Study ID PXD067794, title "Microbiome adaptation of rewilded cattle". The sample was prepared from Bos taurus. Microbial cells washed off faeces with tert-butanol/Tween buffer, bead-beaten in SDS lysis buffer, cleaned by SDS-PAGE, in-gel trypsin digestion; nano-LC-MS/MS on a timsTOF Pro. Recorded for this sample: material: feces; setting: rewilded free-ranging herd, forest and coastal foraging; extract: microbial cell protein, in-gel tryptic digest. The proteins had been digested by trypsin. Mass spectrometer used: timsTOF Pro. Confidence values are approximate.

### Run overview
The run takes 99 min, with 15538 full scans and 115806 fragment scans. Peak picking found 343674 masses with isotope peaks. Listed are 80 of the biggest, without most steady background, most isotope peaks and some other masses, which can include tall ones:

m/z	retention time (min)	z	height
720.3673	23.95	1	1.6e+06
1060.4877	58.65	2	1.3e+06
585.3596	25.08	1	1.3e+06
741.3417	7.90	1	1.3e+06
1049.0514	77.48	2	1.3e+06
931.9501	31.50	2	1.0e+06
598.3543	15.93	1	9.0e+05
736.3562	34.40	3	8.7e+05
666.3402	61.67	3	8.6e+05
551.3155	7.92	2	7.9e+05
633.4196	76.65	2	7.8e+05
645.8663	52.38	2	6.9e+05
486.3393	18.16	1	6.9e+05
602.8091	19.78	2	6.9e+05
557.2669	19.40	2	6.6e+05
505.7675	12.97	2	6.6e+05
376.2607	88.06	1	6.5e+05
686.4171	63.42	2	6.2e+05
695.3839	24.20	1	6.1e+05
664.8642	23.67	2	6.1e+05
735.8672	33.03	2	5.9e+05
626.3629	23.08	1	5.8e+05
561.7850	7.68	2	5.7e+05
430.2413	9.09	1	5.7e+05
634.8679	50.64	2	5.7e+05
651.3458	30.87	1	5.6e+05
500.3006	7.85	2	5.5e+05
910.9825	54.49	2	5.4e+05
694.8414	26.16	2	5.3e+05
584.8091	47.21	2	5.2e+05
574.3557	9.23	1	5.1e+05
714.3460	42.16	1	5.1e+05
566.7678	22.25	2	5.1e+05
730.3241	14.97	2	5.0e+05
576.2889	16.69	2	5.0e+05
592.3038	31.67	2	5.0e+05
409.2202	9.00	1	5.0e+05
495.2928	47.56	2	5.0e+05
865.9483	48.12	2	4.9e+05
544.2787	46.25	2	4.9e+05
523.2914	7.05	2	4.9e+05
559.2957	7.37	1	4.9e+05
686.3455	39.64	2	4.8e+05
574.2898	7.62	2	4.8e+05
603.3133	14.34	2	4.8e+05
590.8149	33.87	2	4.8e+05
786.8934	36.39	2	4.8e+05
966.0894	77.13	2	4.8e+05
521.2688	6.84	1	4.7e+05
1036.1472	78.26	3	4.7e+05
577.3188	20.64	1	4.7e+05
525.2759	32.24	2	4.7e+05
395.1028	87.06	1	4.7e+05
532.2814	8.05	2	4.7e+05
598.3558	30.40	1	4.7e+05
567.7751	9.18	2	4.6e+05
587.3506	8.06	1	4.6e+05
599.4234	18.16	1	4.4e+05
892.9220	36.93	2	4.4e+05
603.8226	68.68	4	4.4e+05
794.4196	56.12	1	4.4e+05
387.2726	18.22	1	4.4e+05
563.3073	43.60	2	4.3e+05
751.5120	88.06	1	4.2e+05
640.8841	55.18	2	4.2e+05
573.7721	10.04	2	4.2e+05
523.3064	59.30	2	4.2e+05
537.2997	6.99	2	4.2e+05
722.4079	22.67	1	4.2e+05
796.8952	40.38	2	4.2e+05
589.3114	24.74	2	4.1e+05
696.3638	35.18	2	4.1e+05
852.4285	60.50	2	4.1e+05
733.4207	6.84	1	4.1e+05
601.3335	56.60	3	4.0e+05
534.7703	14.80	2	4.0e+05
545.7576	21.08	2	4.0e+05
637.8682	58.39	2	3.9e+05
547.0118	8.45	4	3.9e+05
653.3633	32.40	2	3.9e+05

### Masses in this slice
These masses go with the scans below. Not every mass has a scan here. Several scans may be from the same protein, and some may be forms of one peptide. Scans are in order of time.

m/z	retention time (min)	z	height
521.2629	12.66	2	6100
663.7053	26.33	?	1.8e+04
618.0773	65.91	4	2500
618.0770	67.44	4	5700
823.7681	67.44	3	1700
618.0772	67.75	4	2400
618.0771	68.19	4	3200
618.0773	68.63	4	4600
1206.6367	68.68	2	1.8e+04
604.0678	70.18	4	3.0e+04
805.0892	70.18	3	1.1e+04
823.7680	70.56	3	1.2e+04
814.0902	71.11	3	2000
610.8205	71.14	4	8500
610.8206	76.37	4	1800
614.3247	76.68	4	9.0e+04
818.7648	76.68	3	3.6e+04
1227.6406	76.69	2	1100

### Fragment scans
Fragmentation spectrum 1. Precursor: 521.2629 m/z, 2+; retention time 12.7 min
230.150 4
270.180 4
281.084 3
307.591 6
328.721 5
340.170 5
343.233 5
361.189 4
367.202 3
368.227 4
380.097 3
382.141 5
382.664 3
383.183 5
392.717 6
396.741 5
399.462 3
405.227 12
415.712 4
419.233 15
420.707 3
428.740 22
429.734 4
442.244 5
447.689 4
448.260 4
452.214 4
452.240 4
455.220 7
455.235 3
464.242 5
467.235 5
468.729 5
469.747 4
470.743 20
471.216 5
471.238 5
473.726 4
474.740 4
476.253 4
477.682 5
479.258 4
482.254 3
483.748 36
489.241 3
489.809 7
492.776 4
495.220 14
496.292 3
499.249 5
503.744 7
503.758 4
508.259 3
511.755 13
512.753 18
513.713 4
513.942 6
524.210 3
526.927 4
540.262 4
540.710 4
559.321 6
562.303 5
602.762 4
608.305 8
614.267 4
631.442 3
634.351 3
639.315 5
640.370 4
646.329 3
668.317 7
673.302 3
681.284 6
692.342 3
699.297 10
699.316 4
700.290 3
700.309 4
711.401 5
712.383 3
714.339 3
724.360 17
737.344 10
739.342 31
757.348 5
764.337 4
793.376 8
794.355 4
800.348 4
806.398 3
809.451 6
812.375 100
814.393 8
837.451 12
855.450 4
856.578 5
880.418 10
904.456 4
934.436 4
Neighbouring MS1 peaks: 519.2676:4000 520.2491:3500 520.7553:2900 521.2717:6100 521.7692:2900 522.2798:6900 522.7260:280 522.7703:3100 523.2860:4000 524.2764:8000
Best hit: TKLEDHLEG, probability 99%
Annotated peaks:
| m/z | ion |
|---|---|
| 230.150 | b2 |
| 343.233 | b3 |
| 419.233 | b7^2 |
| 455.220 | y4 |
| 470.743 | y8^2 |
| 474.740 | b8-H2O^2 |
| 483.748 | b8^2 |
| 495.220 | int. LEDH |
| 512.753 | p-NH3^2 |
| 681.284 | y6-H2O |
| 699.297 | y6 |
| 724.360 | b6 |
| 794.355 | y7-H2O |
| 809.451 | a7 |
| 812.375 | y7 |
| 837.451 | b7 |

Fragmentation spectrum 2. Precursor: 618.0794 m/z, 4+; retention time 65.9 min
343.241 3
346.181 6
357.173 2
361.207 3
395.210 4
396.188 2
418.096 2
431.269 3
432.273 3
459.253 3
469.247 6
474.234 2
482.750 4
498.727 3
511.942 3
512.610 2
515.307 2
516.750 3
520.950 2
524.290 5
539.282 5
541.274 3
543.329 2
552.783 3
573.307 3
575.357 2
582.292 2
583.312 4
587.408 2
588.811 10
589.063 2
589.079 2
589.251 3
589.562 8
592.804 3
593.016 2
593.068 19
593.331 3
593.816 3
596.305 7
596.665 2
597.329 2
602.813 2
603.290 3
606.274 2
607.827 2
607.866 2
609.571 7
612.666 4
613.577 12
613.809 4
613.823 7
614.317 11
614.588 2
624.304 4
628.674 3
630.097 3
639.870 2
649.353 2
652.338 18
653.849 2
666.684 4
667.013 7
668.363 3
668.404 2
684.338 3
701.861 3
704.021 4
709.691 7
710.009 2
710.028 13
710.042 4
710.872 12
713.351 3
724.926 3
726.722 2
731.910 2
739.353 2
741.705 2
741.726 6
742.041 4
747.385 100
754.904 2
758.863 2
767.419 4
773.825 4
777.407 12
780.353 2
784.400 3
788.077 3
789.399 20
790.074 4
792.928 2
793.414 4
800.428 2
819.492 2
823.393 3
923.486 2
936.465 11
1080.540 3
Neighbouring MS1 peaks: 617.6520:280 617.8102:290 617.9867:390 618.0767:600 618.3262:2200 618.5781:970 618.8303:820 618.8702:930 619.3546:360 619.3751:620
Best hit: [Carbamidomethyl]-TKLEDHLEGIINIFHQYSVR, probability 25% / TKLEDH[Carbamidomethyl]LEGIINIFHQYSVR, probability 25% / TK[Carbamidomethyl]LEDHLEGIINIFHQYSVR, probability 10% / TKLED[Carbamidomethyl]HLEGIINIFHQYSVR, probability 5% / something else, probability 35%
Annotated peaks (top candidate):
| m/z | ion |
|---|---|
| 395.210 | y6^2 |
| 511.942 | b13^3 |
| 524.290 | y4 |
| 573.307 | y9-H2O^2 |
| 582.292 | y9^2 |
| 613.577 | p-H2O^4 |
| 613.823 | p-NH3^4 |
| 649.353 | b16^3 |
| 652.338 | y5 |
| 653.849 | b11^2 |
| 701.861 | b12-H2O^2 |
| 710.872 | b12^2 |
| 767.419 | b13^2 |
| 789.399 | y6 |
| 936.465 | y7 |
| 1080.540 | b9 |

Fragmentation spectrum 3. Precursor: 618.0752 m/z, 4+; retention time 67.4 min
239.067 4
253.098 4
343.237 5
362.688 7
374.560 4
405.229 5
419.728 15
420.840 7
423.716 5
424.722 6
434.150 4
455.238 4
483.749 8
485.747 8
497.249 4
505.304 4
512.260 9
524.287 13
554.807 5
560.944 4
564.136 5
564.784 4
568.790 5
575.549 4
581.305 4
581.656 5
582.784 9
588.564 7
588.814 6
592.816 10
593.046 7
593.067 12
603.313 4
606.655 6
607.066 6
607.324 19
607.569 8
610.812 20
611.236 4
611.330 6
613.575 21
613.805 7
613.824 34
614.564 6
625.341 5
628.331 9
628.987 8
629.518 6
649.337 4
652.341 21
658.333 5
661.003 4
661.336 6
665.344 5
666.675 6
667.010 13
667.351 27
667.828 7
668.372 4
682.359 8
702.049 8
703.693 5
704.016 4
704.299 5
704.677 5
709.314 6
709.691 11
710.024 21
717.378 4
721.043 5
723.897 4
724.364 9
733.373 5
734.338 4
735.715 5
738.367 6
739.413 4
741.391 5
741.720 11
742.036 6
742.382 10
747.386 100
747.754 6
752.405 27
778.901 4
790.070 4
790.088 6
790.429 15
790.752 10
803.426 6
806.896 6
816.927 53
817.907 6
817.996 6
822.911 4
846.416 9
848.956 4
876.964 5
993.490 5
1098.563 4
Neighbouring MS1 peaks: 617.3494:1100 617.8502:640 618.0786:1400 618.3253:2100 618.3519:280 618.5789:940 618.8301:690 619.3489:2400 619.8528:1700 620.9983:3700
Relative to scan 1, this peptide measures about 1427.76 Da heavier. The peaks in common include scan 1's b3, b6 and b8^2.
Best hit: TKLEDHLEGIINIFH[Carbamidomethyl]QYSVR, probability 90%
Annotated peaks:
| m/z | ion |
|---|---|
| 343.237 | b3 |
| 362.688 | b6^2 |
| 423.716 | y6^2 |
| 455.238 | b12^3 |
| 483.749 | b8^2 |
| 497.249 | y7^2 |
| 512.260 | b9^2 |
| 524.287 | y4 |
| 568.790 | b10^2 |
| 592.816 | y19^4 |
| 593.067 | y19^4 iso1 |
| 606.655 | b15^3 |
| 610.812 | y9^2 |
| 613.575 | p-H2O^4 |
| 613.824 | p-NH3^4 |
| 625.341 | b11^2 |
| 628.331 | y15^3 |
| 649.337 | b16^3 |
| 652.341 | y5 |
| 666.675 | y16^3 |
| 667.010 | y16^3 iso1 |
| 667.351 | y10^2 |
| 682.359 | b12^2 |
| 703.693 | b17^3 |
| 709.691 | y17^3 |
| 710.024 | y17^3 iso1 |
| 723.897 | y11^2 |
| 724.364 | b6 |
| 747.386 | y18^3 |
| 752.405 | y12^2 |
| 790.088 | y19^3 |
| 790.429 | y19^3 iso1 |
| 803.426 | b14-H2O^2 |
| 816.927 | y13^2 |
| 846.416 | y6 |
| 993.490 | y7 |
| 1098.563 | b18^2 |

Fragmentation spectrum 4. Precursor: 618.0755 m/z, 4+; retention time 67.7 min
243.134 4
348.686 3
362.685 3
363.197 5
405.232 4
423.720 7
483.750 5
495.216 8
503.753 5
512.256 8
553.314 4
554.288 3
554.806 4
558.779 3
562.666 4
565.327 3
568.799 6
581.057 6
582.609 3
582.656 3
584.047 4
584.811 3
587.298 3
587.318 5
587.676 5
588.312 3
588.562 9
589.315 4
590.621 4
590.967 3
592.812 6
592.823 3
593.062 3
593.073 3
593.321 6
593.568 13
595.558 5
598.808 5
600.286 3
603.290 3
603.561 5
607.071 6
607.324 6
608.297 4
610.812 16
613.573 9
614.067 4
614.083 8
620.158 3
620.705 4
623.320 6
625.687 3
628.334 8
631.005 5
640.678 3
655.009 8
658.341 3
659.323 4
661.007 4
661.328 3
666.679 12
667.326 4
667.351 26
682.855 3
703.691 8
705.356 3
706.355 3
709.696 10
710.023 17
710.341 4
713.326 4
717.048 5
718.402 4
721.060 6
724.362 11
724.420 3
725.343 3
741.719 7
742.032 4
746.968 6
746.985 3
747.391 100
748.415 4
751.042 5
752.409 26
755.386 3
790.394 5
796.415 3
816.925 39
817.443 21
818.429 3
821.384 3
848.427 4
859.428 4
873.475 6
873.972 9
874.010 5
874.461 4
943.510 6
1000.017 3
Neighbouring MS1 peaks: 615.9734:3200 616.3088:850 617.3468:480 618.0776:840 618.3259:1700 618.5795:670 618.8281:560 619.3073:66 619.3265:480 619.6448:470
Same precursor as scan 3 and at about the same time. Shared peaks include scan 3's y10^2, y12^2, y13^2, y15^3, y16^3, y17^3, y18^3 and y19^4.
Best hit: TKLEDHLEGIINIFH[Carbamidomethyl]QYSVR, probability 65% / something else, probability 35%
Annotated peaks:
| m/z | ion |
|---|---|
| 243.134 | int. LE |
| 362.685 | b6^2 |
| 423.720 | y6^2 |
| 483.750 | b8^2 |
| 495.216 | int. LEDH |
| 503.753 | b9-NH3^2 |
| 512.256 | b9^2 |
| 568.799 | b10^2 |
| 582.656 | y14^3 |
| 587.298 | b5 |
| 592.812 | y19^4 |
| 593.062 | y19^4 iso1 |
| 610.812 | y9^2 |
| 613.573 | p-H2O^4 |
| 628.334 | y15^3 |
| 658.341 | y10-H2O^2 |
| 666.679 | y16^3 |
| 667.351 | y10^2 |
| 703.691 | b17^3 |
| 706.355 | b6-H2O |
| 709.696 | y17^3 |
| 724.362 | b6 |
| 747.391 | y18^3 |
| 752.409 | y12^2 |
| 816.925 | y13^2 |
| 873.475 | y14^2 |
| 873.972 | y14^2 iso1 |

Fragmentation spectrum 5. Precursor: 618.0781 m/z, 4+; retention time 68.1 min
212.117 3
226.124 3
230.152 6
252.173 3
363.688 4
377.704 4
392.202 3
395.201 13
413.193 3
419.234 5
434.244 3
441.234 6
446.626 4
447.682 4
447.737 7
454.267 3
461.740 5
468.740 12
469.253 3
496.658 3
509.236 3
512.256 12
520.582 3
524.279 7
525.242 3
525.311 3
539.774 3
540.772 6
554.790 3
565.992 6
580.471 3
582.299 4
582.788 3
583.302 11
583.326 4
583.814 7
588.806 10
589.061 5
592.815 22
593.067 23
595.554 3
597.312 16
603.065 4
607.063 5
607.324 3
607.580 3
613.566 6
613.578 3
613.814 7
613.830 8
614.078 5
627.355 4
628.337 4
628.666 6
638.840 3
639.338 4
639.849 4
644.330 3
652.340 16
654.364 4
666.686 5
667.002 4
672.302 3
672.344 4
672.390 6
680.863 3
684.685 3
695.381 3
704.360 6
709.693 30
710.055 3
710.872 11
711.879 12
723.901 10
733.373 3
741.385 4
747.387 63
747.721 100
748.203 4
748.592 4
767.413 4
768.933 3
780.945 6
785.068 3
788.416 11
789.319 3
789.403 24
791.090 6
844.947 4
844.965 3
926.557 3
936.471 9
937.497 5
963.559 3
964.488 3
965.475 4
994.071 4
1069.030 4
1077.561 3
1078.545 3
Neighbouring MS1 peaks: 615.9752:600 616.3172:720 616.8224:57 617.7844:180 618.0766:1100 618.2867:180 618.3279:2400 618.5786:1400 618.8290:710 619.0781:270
Best hit: TKLEDH[Carbamidomethyl]LEGIINIFHQYSVR, probability 30% / TKLED[Carbamidomethyl]HLEGIINIFHQYSVR, probability 25% / TKLE[Carbamidomethyl]DHLEGIINIFHQYSVR, probability 10% / [Carbamidomethyl]-TKLEDHLEGIINIFHQYSVR, probability 5% / something else, probability 30%
Annotated peaks (top candidate):
| m/z | ion |
|---|---|
| 230.152 | b2 |
| 395.201 | y6^2 |
| 413.193 | int. FHQ |
| 447.737 | b7^2 |
| 454.267 | b4-H2O |
| 468.740 | y7^2 |
| 512.256 | b8^2 |
| 524.279 | y4 |
| 540.772 | b9^2 |
| 582.299 | y9^2 |
| 588.806 | b10-NH3^2 |
| 592.815 | y19^4 |
| 593.067 | y19^4 iso1 |
| 597.312 | b10^2 |
| 613.578 | p-H2O^4 |
| 613.814 | p-NH3^4 |
| 613.830 | p-H2O^4 iso1 |
| 614.078 | p-H2O^4 iso2 |
| 628.337 | y15^3 |
| 628.666 | y15^3 iso1 |
| 638.840 | y10^2 |
| 639.338 | y10^2 iso1 |
| 652.340 | y5 |
| 666.686 | y16^3 |
| 695.381 | y11^2 |
| 709.693 | y17^3 |
| 710.872 | b12^2 |
| 723.901 | y12^2 |
| 747.387 | y18^3 |
| 747.721 | y18^3 iso1 |
| 767.413 | b13^2 |
| 788.416 | y13^2 |
| 789.403 | y6 |
| 844.965 | y14^2 |
| 936.471 | y7 |
| 964.488 | b16-H2O^2 |

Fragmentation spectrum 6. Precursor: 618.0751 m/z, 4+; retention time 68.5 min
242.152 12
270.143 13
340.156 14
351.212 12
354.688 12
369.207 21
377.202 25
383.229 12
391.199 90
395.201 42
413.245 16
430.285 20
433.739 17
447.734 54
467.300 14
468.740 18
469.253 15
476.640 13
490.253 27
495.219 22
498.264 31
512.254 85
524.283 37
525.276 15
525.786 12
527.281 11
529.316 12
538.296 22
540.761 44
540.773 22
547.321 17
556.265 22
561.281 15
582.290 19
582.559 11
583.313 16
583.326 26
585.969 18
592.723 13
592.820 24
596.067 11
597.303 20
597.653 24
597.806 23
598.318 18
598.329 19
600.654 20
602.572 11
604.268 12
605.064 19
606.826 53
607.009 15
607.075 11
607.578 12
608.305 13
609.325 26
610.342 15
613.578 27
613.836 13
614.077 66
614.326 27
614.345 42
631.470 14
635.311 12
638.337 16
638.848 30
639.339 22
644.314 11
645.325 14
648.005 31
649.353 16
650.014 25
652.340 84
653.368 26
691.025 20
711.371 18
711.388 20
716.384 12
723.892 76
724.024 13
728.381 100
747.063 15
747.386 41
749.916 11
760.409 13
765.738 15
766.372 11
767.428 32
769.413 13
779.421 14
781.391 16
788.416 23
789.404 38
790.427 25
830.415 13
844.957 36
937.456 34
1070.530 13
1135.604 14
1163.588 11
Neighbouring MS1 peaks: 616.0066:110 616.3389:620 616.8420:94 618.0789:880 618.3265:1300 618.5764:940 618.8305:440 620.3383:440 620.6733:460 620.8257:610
Best hit: [Carbamidomethyl]-TKLEDHLEGIINIFHQYSVR, probability 40% / TK[Carbamidomethyl]LEDHLEGIINIFHQYSVR, probability 20% / something else, probability 40%
Annotated peaks (top candidate):
| m/z | ion |
|---|---|
| 270.143 | b2-NH3 |
| 383.229 | b3-NH3 |
| 391.199 | b6^2 |
| 395.201 | y6^2 |
| 447.734 | b7^2 |
| 468.740 | y7^2 |
| 495.219 | int. LEDH |
| 512.254 | b8^2 |
| 524.283 | y4 |
| 525.276 | y8^2 |
| 540.773 | b9^2 |
| 597.303 | b10^2 |
| 597.806 | b10^2 iso1 |
| 609.325 | y15^3 |
| 613.578 | p-H2O^4 |
| 635.311 | y5-NH3 |
| 638.848 | y10^2 |
| 644.314 | b5 |
| 649.353 | b16^3 |
| 652.340 | y5 |
| 723.892 | y12^2 |
| 728.381 | y18^3 |
| 765.738 | b19^3 |
| 767.428 | b13^2 |
| 779.421 | y13-H2O^2 |
| 781.391 | b6 |
| 788.416 | y13^2 |
| 789.404 | y6 |
| 844.957 | y14^2 |
| 1163.588 | y9 |

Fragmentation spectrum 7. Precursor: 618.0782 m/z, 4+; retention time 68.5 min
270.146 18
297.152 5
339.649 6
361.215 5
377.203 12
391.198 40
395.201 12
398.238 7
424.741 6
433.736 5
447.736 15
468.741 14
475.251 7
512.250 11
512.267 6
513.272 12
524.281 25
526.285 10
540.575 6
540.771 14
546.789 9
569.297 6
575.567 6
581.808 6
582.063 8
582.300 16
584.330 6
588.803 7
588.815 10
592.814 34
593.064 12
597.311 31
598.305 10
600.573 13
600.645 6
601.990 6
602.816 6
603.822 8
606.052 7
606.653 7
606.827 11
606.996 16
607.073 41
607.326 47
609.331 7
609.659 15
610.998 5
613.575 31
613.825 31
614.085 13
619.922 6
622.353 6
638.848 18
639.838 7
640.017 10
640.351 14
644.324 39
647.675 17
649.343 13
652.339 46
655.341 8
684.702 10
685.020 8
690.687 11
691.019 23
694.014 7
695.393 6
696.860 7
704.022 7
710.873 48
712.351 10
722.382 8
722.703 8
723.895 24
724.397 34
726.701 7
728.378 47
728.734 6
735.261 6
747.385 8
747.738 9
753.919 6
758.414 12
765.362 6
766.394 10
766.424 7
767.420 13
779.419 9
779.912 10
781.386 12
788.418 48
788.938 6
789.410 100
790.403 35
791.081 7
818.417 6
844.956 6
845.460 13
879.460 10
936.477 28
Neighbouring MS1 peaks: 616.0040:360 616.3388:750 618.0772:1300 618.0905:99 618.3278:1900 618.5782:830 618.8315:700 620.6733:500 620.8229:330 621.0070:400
Best hit: [Carbamidomethyl]-TKLEDHLEGIINIFHQYSVR, probability 45% / TK[Carbamidomethyl]LEDHLEGIINIFHQYSVR, probability 25% / something else, probability 30%
Annotated peaks (top candidate):
| m/z | ion |
|---|---|
| 270.146 | b2-NH3 |
| 361.215 | y3 |
| 391.198 | b6^2 |
| 395.201 | y6^2 |
| 398.238 | int. GIIN |
| 447.736 | b7^2 |
| 468.741 | y7^2 |
| 512.267 | b8^2 |
| 524.281 | y4 |
| 540.771 | b9^2 |
| 582.300 | y9^2 |
| 588.803 | b10-NH3^2 |
| 597.311 | b10^2 |
| 606.653 | b15^3 |
| 609.331 | y15^3 |
| 613.575 | p-H2O^4 |
| 613.825 | p-NH3^4 |
| 638.848 | y10^2 |
| 644.324 | b5 |
| 647.675 | y16^3 |
| 649.343 | b16^3 |
| 652.339 | y5 |
| 690.687 | y17^3 |
| 691.019 | y17^3 iso1 |
| 695.393 | y11^2 |
| 710.873 | b12^2 |
| 723.895 | y12^2 |
| 724.397 | y12^2 iso1 |
| 728.378 | y18^3 |
| 758.414 | b13-H2O^2 |
| 767.420 | b13^2 |
| 779.419 | y13-H2O^2 |
| 779.912 | y13-NH3^2 |
| 781.386 | b6 |
| 788.418 | y13^2 |
| 789.410 | y6 |
| 844.956 | y14^2 |
| 936.477 | y7 |

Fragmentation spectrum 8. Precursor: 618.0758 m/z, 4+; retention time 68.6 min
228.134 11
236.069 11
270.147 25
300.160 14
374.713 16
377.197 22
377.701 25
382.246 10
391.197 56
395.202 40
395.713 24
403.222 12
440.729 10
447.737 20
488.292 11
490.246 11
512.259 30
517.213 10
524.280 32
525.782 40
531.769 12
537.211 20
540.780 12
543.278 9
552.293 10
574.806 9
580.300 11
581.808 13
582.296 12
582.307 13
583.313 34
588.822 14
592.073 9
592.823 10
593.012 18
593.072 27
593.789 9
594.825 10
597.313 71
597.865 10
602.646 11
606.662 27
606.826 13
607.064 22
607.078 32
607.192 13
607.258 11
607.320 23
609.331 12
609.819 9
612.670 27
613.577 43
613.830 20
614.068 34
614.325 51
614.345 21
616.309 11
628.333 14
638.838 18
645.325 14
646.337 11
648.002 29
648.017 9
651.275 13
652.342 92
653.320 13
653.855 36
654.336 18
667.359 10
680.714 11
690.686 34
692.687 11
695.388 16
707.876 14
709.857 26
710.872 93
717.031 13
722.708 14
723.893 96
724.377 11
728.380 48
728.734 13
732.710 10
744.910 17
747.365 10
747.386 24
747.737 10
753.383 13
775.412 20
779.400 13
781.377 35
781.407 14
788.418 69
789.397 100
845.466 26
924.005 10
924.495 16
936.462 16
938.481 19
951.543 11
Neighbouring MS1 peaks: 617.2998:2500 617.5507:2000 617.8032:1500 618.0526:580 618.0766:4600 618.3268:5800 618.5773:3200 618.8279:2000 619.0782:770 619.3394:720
Best hit: TK[Carbamidomethyl]LEDHLEGIINIFHQYSVR, probability 40% / [Carbamidomethyl]-TKLEDHLEGIINIFHQYSVR, probability 20% / something else, probability 40%
Annotated peaks (top candidate):
| m/z | ion |
|---|---|
| 228.134 | int. IN |
| 270.147 | b2-NH3 |
| 382.246 | b3-H2O |
| 391.197 | b6^2 |
| 395.202 | y6^2 |
| 447.737 | b7^2 |
| 512.259 | b8^2 |
| 524.280 | y4 |
| 531.769 | b9-H2O^2 |
| 540.780 | b9^2 |
| 543.278 | int. K[Carbamidomethyl]LED |
| 582.296 | y9^2 |
| 597.313 | b10^2 |
| 606.662 | b15^3 |
| 609.331 | y15^3 |
| 613.577 | p-H2O^4 |
| 613.830 | p-NH3^4 |
| 638.838 | y10^2 |
| 652.342 | y5 |
| 653.855 | b11^2 |
| 690.686 | y17^3 |
| 695.388 | y11^2 |
| 710.872 | b12^2 |
| 723.893 | y12^2 |
| 728.380 | y18^3 |
| 732.710 | b18^3 |
| 779.400 | y13-H2O^2 |
| 781.377 | b6 |
| 788.418 | y13^2 |
| 789.397 | y6 |
| 936.462 | y7 |

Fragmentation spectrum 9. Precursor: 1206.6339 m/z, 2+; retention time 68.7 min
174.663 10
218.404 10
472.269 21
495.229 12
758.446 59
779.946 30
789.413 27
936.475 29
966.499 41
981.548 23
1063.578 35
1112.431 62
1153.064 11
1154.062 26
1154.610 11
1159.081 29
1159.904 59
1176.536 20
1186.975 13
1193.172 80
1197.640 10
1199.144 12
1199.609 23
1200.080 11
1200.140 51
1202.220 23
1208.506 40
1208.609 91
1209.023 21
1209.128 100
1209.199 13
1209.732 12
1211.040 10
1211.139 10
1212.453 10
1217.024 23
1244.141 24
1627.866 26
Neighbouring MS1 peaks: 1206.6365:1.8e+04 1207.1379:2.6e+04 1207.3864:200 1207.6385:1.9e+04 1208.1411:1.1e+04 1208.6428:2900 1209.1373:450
Best hit: TKLEDHLEGIINIFHQYSVR, probability 60% / something else, probability 40%
Annotated peaks:
| m/z | ion |
|---|---|
| 472.269 | b4 |
| 789.413 | y6 |
| 936.475 | y7 |
| 966.499 | b8 |
| 1197.640 | p-H2O^2 |

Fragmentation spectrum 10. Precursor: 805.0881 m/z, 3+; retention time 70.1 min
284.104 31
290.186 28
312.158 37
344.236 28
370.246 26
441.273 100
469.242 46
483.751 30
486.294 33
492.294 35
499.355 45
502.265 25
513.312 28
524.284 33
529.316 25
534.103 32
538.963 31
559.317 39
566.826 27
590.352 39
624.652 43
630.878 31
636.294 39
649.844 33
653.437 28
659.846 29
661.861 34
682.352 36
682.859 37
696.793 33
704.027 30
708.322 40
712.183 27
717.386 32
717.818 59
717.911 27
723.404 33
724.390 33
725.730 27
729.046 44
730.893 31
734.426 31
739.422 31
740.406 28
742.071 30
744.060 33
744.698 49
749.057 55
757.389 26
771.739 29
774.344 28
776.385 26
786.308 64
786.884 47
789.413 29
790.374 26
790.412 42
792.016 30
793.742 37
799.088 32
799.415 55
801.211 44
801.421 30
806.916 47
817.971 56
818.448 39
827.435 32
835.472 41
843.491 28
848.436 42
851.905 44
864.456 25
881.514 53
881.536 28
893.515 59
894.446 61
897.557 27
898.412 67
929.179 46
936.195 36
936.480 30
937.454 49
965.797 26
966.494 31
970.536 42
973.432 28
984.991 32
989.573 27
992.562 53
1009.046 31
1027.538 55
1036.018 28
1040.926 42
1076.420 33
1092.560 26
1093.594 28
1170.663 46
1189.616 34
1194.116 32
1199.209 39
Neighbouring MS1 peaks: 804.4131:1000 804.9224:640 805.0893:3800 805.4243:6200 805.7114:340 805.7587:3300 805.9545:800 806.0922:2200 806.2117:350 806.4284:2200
Best hit: TKLEDHLEGIINIFHQ[Deamidated]YSVR, probability 30% / TKLEDHLEGIIN[Deamidated]IFHQYSVR, probability 25% / something else, probability 45%
Annotated peaks (top candidate):
| m/z | ion |
|---|---|
| 483.751 | b8^2 |
| 524.284 | y4 |
| 636.294 | y5-NH3 |
| 724.390 | y12^2 |
| 799.088 | p-H2O^3 |
| 799.415 | p-NH3^3 |
| 936.480 | b16-H2O^2 |
| 937.454 | y7 |
| 966.494 | b8 |
| 1036.018 | y17^2 |
| 1092.560 | y18^2 |

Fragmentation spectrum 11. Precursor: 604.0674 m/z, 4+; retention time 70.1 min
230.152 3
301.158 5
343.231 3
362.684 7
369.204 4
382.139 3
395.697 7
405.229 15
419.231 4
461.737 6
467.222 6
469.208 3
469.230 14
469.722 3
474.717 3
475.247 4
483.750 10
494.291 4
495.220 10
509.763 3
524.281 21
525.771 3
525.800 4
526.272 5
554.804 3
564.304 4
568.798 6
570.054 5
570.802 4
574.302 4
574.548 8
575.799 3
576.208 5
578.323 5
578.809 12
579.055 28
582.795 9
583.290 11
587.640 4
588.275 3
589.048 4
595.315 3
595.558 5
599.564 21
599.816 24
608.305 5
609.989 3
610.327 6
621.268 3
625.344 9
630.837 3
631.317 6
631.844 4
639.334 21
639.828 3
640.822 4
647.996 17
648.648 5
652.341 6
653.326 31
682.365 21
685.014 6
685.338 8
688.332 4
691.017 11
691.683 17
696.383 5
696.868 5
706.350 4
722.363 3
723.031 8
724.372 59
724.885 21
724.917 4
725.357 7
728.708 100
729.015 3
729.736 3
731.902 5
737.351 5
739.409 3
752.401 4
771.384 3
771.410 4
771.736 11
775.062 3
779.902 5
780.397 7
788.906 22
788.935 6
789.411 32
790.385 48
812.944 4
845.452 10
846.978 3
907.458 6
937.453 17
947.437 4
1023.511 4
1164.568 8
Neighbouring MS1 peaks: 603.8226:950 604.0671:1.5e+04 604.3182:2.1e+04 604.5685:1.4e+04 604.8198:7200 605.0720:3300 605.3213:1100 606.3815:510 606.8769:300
Relative to scan 3, the neutral mass is about 56.03 Da lighter. Shared peaks include that scan's b3, b6, b6^2, b8^2, b10^2, b11^2, b12^2 and y4. Shifted by that mass, divided by the ion's charge: scan 3's b17^3 to 685.014, y6 to 790.385, y6^2 to 395.697, y7 to 937.453, y7^2 to 469.230.
Best hit: TKLEDHLEGIINIFHQ[Deamidated]YSVR, probability 98%
Annotated peaks:
| m/z | ion |
|---|---|
| 230.152 | b2 |
| 343.231 | b3 |
| 362.684 | b6^2 |
| 395.697 | y6^2 |
| 419.231 | b7^2 |
| 469.230 | y7^2 |
| 483.750 | b8^2 |
| 495.220 | int. LEDH |
| 524.281 | y4 |
| 525.771 | y8^2 |
| 526.272 | y13^3 |
| 568.798 | b10^2 |
| 578.809 | y19^4 |
| 579.055 | y19^4 iso1 |
| 582.795 | y9^2 |
| 587.640 | b15^3 |
| 599.564 | p-H2O^4 |
| 599.816 | p-NH3^4 |
| 625.344 | b11^2 |
| 639.334 | y10^2 |
| 647.996 | y16^3 |
| 653.326 | y5 |
| 682.365 | b12^2 |
| 685.014 | b17^3 |
| 691.017 | y17^3 |
| 706.350 | b6-H2O |
| 724.372 | b6 |
| 728.708 | y18^3 |
| 771.410 | y19^3 |
| 779.902 | y13-H2O^2 |
| 780.397 | y13-NH3^2 |
| 788.906 | y13^2 |
| 789.411 | y13^2 iso1 |
| 790.385 | y6 |
| 845.452 | y14^2 |
| 937.453 | y7 |
| 1023.511 | b9 |
| 1164.568 | y9 |

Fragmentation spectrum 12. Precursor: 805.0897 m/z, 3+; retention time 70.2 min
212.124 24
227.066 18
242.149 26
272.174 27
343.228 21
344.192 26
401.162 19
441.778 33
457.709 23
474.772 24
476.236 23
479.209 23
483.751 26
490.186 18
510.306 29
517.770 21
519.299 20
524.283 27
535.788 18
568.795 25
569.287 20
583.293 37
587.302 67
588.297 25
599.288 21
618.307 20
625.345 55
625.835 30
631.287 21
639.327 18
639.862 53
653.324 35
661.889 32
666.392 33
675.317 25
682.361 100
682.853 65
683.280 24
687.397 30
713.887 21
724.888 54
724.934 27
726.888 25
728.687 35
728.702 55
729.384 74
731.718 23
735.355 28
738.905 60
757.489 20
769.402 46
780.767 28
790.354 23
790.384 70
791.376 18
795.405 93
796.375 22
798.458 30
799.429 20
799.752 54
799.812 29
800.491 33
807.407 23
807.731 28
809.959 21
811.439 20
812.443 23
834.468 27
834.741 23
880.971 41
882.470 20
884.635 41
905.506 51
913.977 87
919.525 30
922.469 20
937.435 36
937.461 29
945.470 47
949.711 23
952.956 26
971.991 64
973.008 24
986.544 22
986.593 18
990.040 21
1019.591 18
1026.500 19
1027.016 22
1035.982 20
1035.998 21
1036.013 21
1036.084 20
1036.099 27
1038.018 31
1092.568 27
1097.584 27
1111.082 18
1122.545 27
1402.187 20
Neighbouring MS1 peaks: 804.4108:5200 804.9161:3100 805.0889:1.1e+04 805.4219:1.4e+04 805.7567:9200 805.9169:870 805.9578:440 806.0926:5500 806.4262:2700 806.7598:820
Same neutral mass as scan 11, at another charge and at about the same time. Shared peaks include that scan's b11^2, b12^2, y4, y5, y6, y7, y10^2 and y18^3.
Best hit: TKLEDHLEGIINIFHQ[Deamidated]YSVR, probability 99%
Annotated peaks:
| m/z | ion |
|---|---|
| 343.228 | b3 |
| 344.192 | y3-NH3 |
| 479.209 | int. Q[Deamidated]YSV |
| 483.751 | b8^2 |
| 524.283 | y4 |
| 568.795 | b10^2 |
| 569.287 | b5-H2O |
| 587.302 | b5 |
| 625.345 | b11^2 |
| 639.327 | y10^2 |
| 653.324 | y5 |
| 682.361 | b12^2 |
| 728.702 | y18^3 |
| 738.905 | b13^2 |
| 790.384 | y6 |
| 812.443 | b14^2 |
| 880.971 | b15^2 |
| 913.977 | y15^2 |
| 937.461 | y7 |
| 1027.016 | b17^2 |
| 1036.013 | y17^2 |
| 1092.568 | y18^2 |
| 1111.082 | b19-H2O^2 |

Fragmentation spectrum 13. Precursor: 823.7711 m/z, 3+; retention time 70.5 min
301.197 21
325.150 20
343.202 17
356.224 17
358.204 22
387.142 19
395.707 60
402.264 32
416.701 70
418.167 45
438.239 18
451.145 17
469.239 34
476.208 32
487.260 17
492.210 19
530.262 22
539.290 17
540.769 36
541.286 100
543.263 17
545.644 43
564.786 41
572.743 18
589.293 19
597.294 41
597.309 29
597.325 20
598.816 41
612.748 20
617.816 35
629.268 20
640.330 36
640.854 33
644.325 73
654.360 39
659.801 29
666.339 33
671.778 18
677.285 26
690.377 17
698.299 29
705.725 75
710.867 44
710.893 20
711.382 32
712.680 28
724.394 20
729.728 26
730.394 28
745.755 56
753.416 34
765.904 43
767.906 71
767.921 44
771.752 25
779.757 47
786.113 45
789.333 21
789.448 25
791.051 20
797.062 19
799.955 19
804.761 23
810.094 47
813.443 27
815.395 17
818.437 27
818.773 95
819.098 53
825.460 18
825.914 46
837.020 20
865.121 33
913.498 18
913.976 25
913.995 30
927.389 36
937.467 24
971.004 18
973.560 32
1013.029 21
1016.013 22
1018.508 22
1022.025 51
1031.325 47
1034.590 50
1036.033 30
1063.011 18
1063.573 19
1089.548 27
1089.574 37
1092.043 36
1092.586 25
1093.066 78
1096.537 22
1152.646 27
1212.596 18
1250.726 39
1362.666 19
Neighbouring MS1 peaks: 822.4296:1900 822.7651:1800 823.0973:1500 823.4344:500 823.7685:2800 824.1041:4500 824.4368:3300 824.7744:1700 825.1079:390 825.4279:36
Best hit: unassigned

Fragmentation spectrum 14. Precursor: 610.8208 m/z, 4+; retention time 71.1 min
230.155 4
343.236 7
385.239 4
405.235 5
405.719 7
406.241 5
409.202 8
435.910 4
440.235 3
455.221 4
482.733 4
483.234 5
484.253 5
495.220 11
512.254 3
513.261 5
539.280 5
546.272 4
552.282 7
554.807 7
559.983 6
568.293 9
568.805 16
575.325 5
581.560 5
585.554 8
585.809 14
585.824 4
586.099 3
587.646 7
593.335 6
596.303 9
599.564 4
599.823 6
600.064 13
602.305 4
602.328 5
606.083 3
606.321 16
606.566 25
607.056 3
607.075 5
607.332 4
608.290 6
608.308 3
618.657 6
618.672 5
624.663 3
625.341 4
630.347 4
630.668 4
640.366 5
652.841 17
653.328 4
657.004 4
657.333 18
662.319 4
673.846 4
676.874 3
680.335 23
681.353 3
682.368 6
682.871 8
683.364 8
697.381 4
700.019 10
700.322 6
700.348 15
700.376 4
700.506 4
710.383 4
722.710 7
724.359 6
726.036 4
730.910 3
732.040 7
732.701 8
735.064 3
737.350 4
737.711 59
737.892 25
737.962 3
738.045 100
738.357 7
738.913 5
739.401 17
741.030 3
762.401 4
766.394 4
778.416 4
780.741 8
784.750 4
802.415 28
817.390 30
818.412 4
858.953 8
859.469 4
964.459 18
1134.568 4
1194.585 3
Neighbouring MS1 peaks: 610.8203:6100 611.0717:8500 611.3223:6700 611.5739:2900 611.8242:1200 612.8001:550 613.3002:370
Relative to scan 12, the neutral mass is about 27.01 Da heavier. The peaks in common include that scan's b3, b10^2, b11^2, b12^2 and b13^2. Moved by the same mass, divided by the ion's charge: that scan's y5 to 680.335, y6 to 817.390, y7 to 964.459, y10^2 to 652.841, y18^3 to 737.711.
Best hit: TKLEDHLEGIINIFHQYS[Formyl]VR, probability 85% / something else, probability 15%
Annotated peaks:
| m/z | ion |
|---|---|
| 343.236 | b3 |
| 409.202 | y6^2 |
| 482.733 | y7^2 |
| 495.220 | int. LEDH |
| 512.254 | b9^2 |
| 539.280 | y8^2 |
| 552.282 | y4 |
| 568.805 | b10^2 |
| 587.646 | b15^3 |
| 596.303 | y9^2 |
| 606.321 | p-H2O^4 |
| 606.566 | p-NH3^4 |
| 618.657 | y15^3 |
| 625.341 | b11^2 |
| 630.347 | b16^3 |
| 652.841 | y10^2 |
| 657.004 | y16^3 |
| 662.319 | y5-H2O |
| 673.846 | b12-NH3^2 |
| 680.335 | y5 |
| 682.368 | b12^2 |
| 682.871 | b12^2 iso1 |
| 700.019 | y17^3 |
| 700.348 | y17^3 iso1 |
| 700.376 | y11-H2O^2 |
| 724.359 | b6 |
| 737.711 | y18^3 |
| 737.892 | y12^2 |
| 738.045 | y18^3 iso1 |
| 738.913 | b13^2 |
| 802.415 | y13^2 |
| 817.390 | y6 |
| 858.953 | y14^2 |
| 964.459 | y7 |

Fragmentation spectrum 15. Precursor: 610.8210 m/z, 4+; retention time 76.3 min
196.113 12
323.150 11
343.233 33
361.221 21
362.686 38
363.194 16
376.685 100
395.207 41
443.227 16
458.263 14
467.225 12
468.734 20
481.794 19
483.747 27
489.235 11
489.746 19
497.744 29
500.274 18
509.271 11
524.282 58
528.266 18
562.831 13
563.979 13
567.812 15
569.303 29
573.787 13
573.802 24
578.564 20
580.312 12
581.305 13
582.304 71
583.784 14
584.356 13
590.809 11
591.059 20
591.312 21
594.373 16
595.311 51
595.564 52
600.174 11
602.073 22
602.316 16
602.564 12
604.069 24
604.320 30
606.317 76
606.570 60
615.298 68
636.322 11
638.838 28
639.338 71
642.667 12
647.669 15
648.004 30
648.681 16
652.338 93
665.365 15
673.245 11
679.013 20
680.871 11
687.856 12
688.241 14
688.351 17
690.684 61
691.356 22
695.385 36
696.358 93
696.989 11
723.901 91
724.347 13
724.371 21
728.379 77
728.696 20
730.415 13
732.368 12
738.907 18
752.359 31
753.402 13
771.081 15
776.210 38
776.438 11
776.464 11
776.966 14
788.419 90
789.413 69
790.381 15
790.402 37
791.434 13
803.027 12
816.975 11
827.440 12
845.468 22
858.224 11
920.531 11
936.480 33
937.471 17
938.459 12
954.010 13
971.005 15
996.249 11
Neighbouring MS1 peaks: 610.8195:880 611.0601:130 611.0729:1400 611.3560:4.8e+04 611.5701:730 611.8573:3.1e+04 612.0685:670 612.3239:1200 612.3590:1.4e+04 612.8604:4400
Against scan 3, the neutral mass is about 29.02 Da lighter. Shared peaks include scan 3's y4 and y5. Moved by the same mass, divided by the ion's charge: that scan's b9^2 to 497.744 (b8^2 here).
Best hit: T[Formyl]KLEDHLEGIINIFHQYSVR, probability 70% / [Formyl]-TKLEDHLEGIINIFHQYSVR, probability 15% / something else, probability 15%
Annotated peaks (top candidate):
| m/z | ion |
|---|---|
| 343.233 | a3 |
| 361.221 | y3 |
| 376.685 | b6^2 |
| 395.207 | y6^2 |
| 468.734 | y7^2 |
| 489.235 | b8-NH3^2 |
| 497.744 | b8^2 |
| 500.274 | b4 |
| 524.282 | y4 |
| 573.787 | b10-H2O^2 |
| 578.564 | y19^4 |
| 582.304 | y9^2 |
| 606.317 | p-H2O^4 |
| 606.570 | p-NH3^4 |
| 615.298 | b5 |
| 638.838 | y10^2 |
| 639.338 | b11^2 |
| 647.669 | y16^3 |
| 648.004 | y16^3 iso1 |
| 652.338 | y5 |
| 687.856 | b12-NH3^2 |
| 688.351 | b12-NH3^2 iso1 |
| 690.684 | y17^3 |
| 695.385 | y11^2 |
| 696.358 | b12^2 |
| 723.901 | y12^2 |
| 728.379 | y18^3 |
| 752.359 | b6 |
| 771.081 | y19^3 |
| 788.419 | y13^2 |
| 789.413 | y6 |
| 936.480 | y7 |
| 971.005 | y16^2 |

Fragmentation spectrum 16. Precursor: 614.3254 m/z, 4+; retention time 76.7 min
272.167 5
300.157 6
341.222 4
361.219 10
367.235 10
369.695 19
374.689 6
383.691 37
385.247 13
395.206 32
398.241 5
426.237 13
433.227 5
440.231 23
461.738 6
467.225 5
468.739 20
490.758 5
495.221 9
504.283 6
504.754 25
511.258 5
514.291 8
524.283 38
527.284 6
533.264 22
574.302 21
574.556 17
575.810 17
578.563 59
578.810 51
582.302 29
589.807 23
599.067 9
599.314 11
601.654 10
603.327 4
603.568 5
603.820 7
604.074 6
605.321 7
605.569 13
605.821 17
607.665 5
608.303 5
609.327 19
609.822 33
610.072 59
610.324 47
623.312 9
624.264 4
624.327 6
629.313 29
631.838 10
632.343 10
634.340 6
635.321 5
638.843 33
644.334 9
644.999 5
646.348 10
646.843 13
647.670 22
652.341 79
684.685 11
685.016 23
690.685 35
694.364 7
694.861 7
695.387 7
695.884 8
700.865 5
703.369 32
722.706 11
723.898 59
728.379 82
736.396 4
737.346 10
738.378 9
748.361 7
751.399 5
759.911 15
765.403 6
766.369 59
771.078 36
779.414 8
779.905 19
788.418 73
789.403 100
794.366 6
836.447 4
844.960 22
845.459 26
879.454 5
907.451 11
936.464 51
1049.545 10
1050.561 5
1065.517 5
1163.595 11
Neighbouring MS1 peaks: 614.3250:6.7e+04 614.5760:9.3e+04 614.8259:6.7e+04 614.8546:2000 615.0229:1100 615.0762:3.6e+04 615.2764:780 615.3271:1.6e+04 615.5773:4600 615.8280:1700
Against scan 3, this peptide measures about 15.00 Da lighter. The peaks in common include that scan's y4 and y5. Shifted by that mass, divided by the ion's charge: that scan's b9^2 to 504.754 (b8^2 here), b15^3 to 601.654, b16^3 to 644.334.
Best hit: [Acetyl]-TKLEDHLEGIINIFHQYSVR, probability 99%
Annotated peaks:
| m/z | ion |
|---|---|
| 300.157 | int. LEG |
| 361.219 | y3 |
| 367.235 | b3-H2O |
| 374.689 | b6-H2O^2 |
| 383.691 | b6^2 |
| 385.247 | b3 |
| 395.206 | y6^2 |
| 398.241 | int. GIIN |
| 426.237 | y10^3 |
| 440.231 | b7^2 |
| 468.739 | y7^2 |
| 495.221 | int. LEDH |
| 504.754 | b8^2 |
| 514.291 | b4 |
| 524.283 | y4 |
| 533.264 | b9^2 |
| 578.563 | y19^4 |
| 578.810 | y19^4 iso1 |
| 582.302 | y9^2 |
| 589.807 | b10^2 |
| 601.654 | b15^3 |
| 609.327 | y15^3 |
| 609.822 | p-H2O^4 |
| 610.072 | p-NH3^4 |
| 610.324 | p-NH3^4 iso1 |
| 629.313 | b5 |
| 635.321 | y5-NH3 |
| 638.843 | y10^2 |
| 644.334 | b16^3 |
| 646.348 | b11^2 |
| 647.670 | y16^3 |
| 652.341 | y5 |
| 690.685 | y17^3 |
| 694.364 | b12-H2O^2 |
| 694.861 | b12-NH3^2 |
| 695.387 | y11^2 |
| 695.884 | y11^2 iso1 |
| 703.369 | b12^2 |
| 723.898 | y12^2 |
| 728.379 | y18^3 |
| 738.378 | a6 |
| 748.361 | b6-H2O |
| 751.399 | b13-NH3^2 |
| 759.911 | b13^2 |
| 766.369 | b6 |
| 771.078 | y19^3 |
| 779.414 | y13-H2O^2 |
| 779.905 | y13-NH3^2 |
| 788.418 | y13^2 |
| 789.403 | y6 |
| 836.447 | y14-NH3^2 |
| 844.960 | y14^2 |
| 845.459 | y14^2 iso1 |
| 879.454 | b7 |
| 936.464 | y7 |
| 1049.545 | y8 |
| 1065.517 | b9 |
| 1163.595 | y9 |

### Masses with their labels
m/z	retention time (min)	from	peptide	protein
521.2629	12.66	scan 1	TKLEDHLEG	S100A12
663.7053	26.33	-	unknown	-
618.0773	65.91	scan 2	[Carbamidomethyl]-TKLEDHLEGIINIFHQYSVR (only a guess)	S100A12, if the peptide is right
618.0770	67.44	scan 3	TKLEDHLEGIINIFH[Carbamidomethyl]QYSVR	S100A12
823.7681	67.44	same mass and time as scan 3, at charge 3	TKLEDHLEGIINIFH[Carbamidomethyl]QYSVR	S100A12
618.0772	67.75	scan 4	TKLEDHLEGIINIFH[Carbamidomethyl]QYSVR (uncertain)	S100A12, if the peptide is right
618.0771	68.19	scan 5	TKLEDH[Carbamidomethyl]LEGIINIFHQYSVR (only a guess)	S100A12, if the peptide is right
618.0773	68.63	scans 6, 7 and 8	[Carbamidomethyl]-TKLEDHLEGIINIFHQYSVR (only a guess)	S100A12, if the peptide is right
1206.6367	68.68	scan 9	TKLEDHLEGIINIFHQYSVR (uncertain)	S100A12, if the peptide is right
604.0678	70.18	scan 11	TKLEDHLEGIINIFHQ[Deamidated]YSVR	S100A12
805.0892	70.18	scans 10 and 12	TKLEDHLEGIINIFHQ[Deamidated]YSVR	S100A12
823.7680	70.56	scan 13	unknown	-
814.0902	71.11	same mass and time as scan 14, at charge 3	TKLEDHLEGIINIFHQYS[Formyl]VR	S100A12
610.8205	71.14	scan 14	TKLEDHLEGIINIFHQYS[Formyl]VR	S100A12
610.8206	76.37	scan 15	T[Formyl]KLEDHLEGIINIFHQYSVR (site uncertain)	S100A12
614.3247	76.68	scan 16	[Acetyl]-TKLEDHLEGIINIFHQYSVR	S100A12
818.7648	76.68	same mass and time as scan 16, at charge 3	[Acetyl]-TKLEDHLEGIINIFHQYSVR	S100A12
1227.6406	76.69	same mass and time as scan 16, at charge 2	[Acetyl]-TKLEDHLEGIINIFHQYSVR	S100A12

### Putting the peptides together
- Scans 1, 3, 11, 12, 14, 15 and 16: 2 peptides of Protein S100-A12 (S100A12, P79105). These scans cover residues 2-21 of its 92 residues. Scans 2, 4, 5, 6, 7, 8, 9 and 10 may belong here too.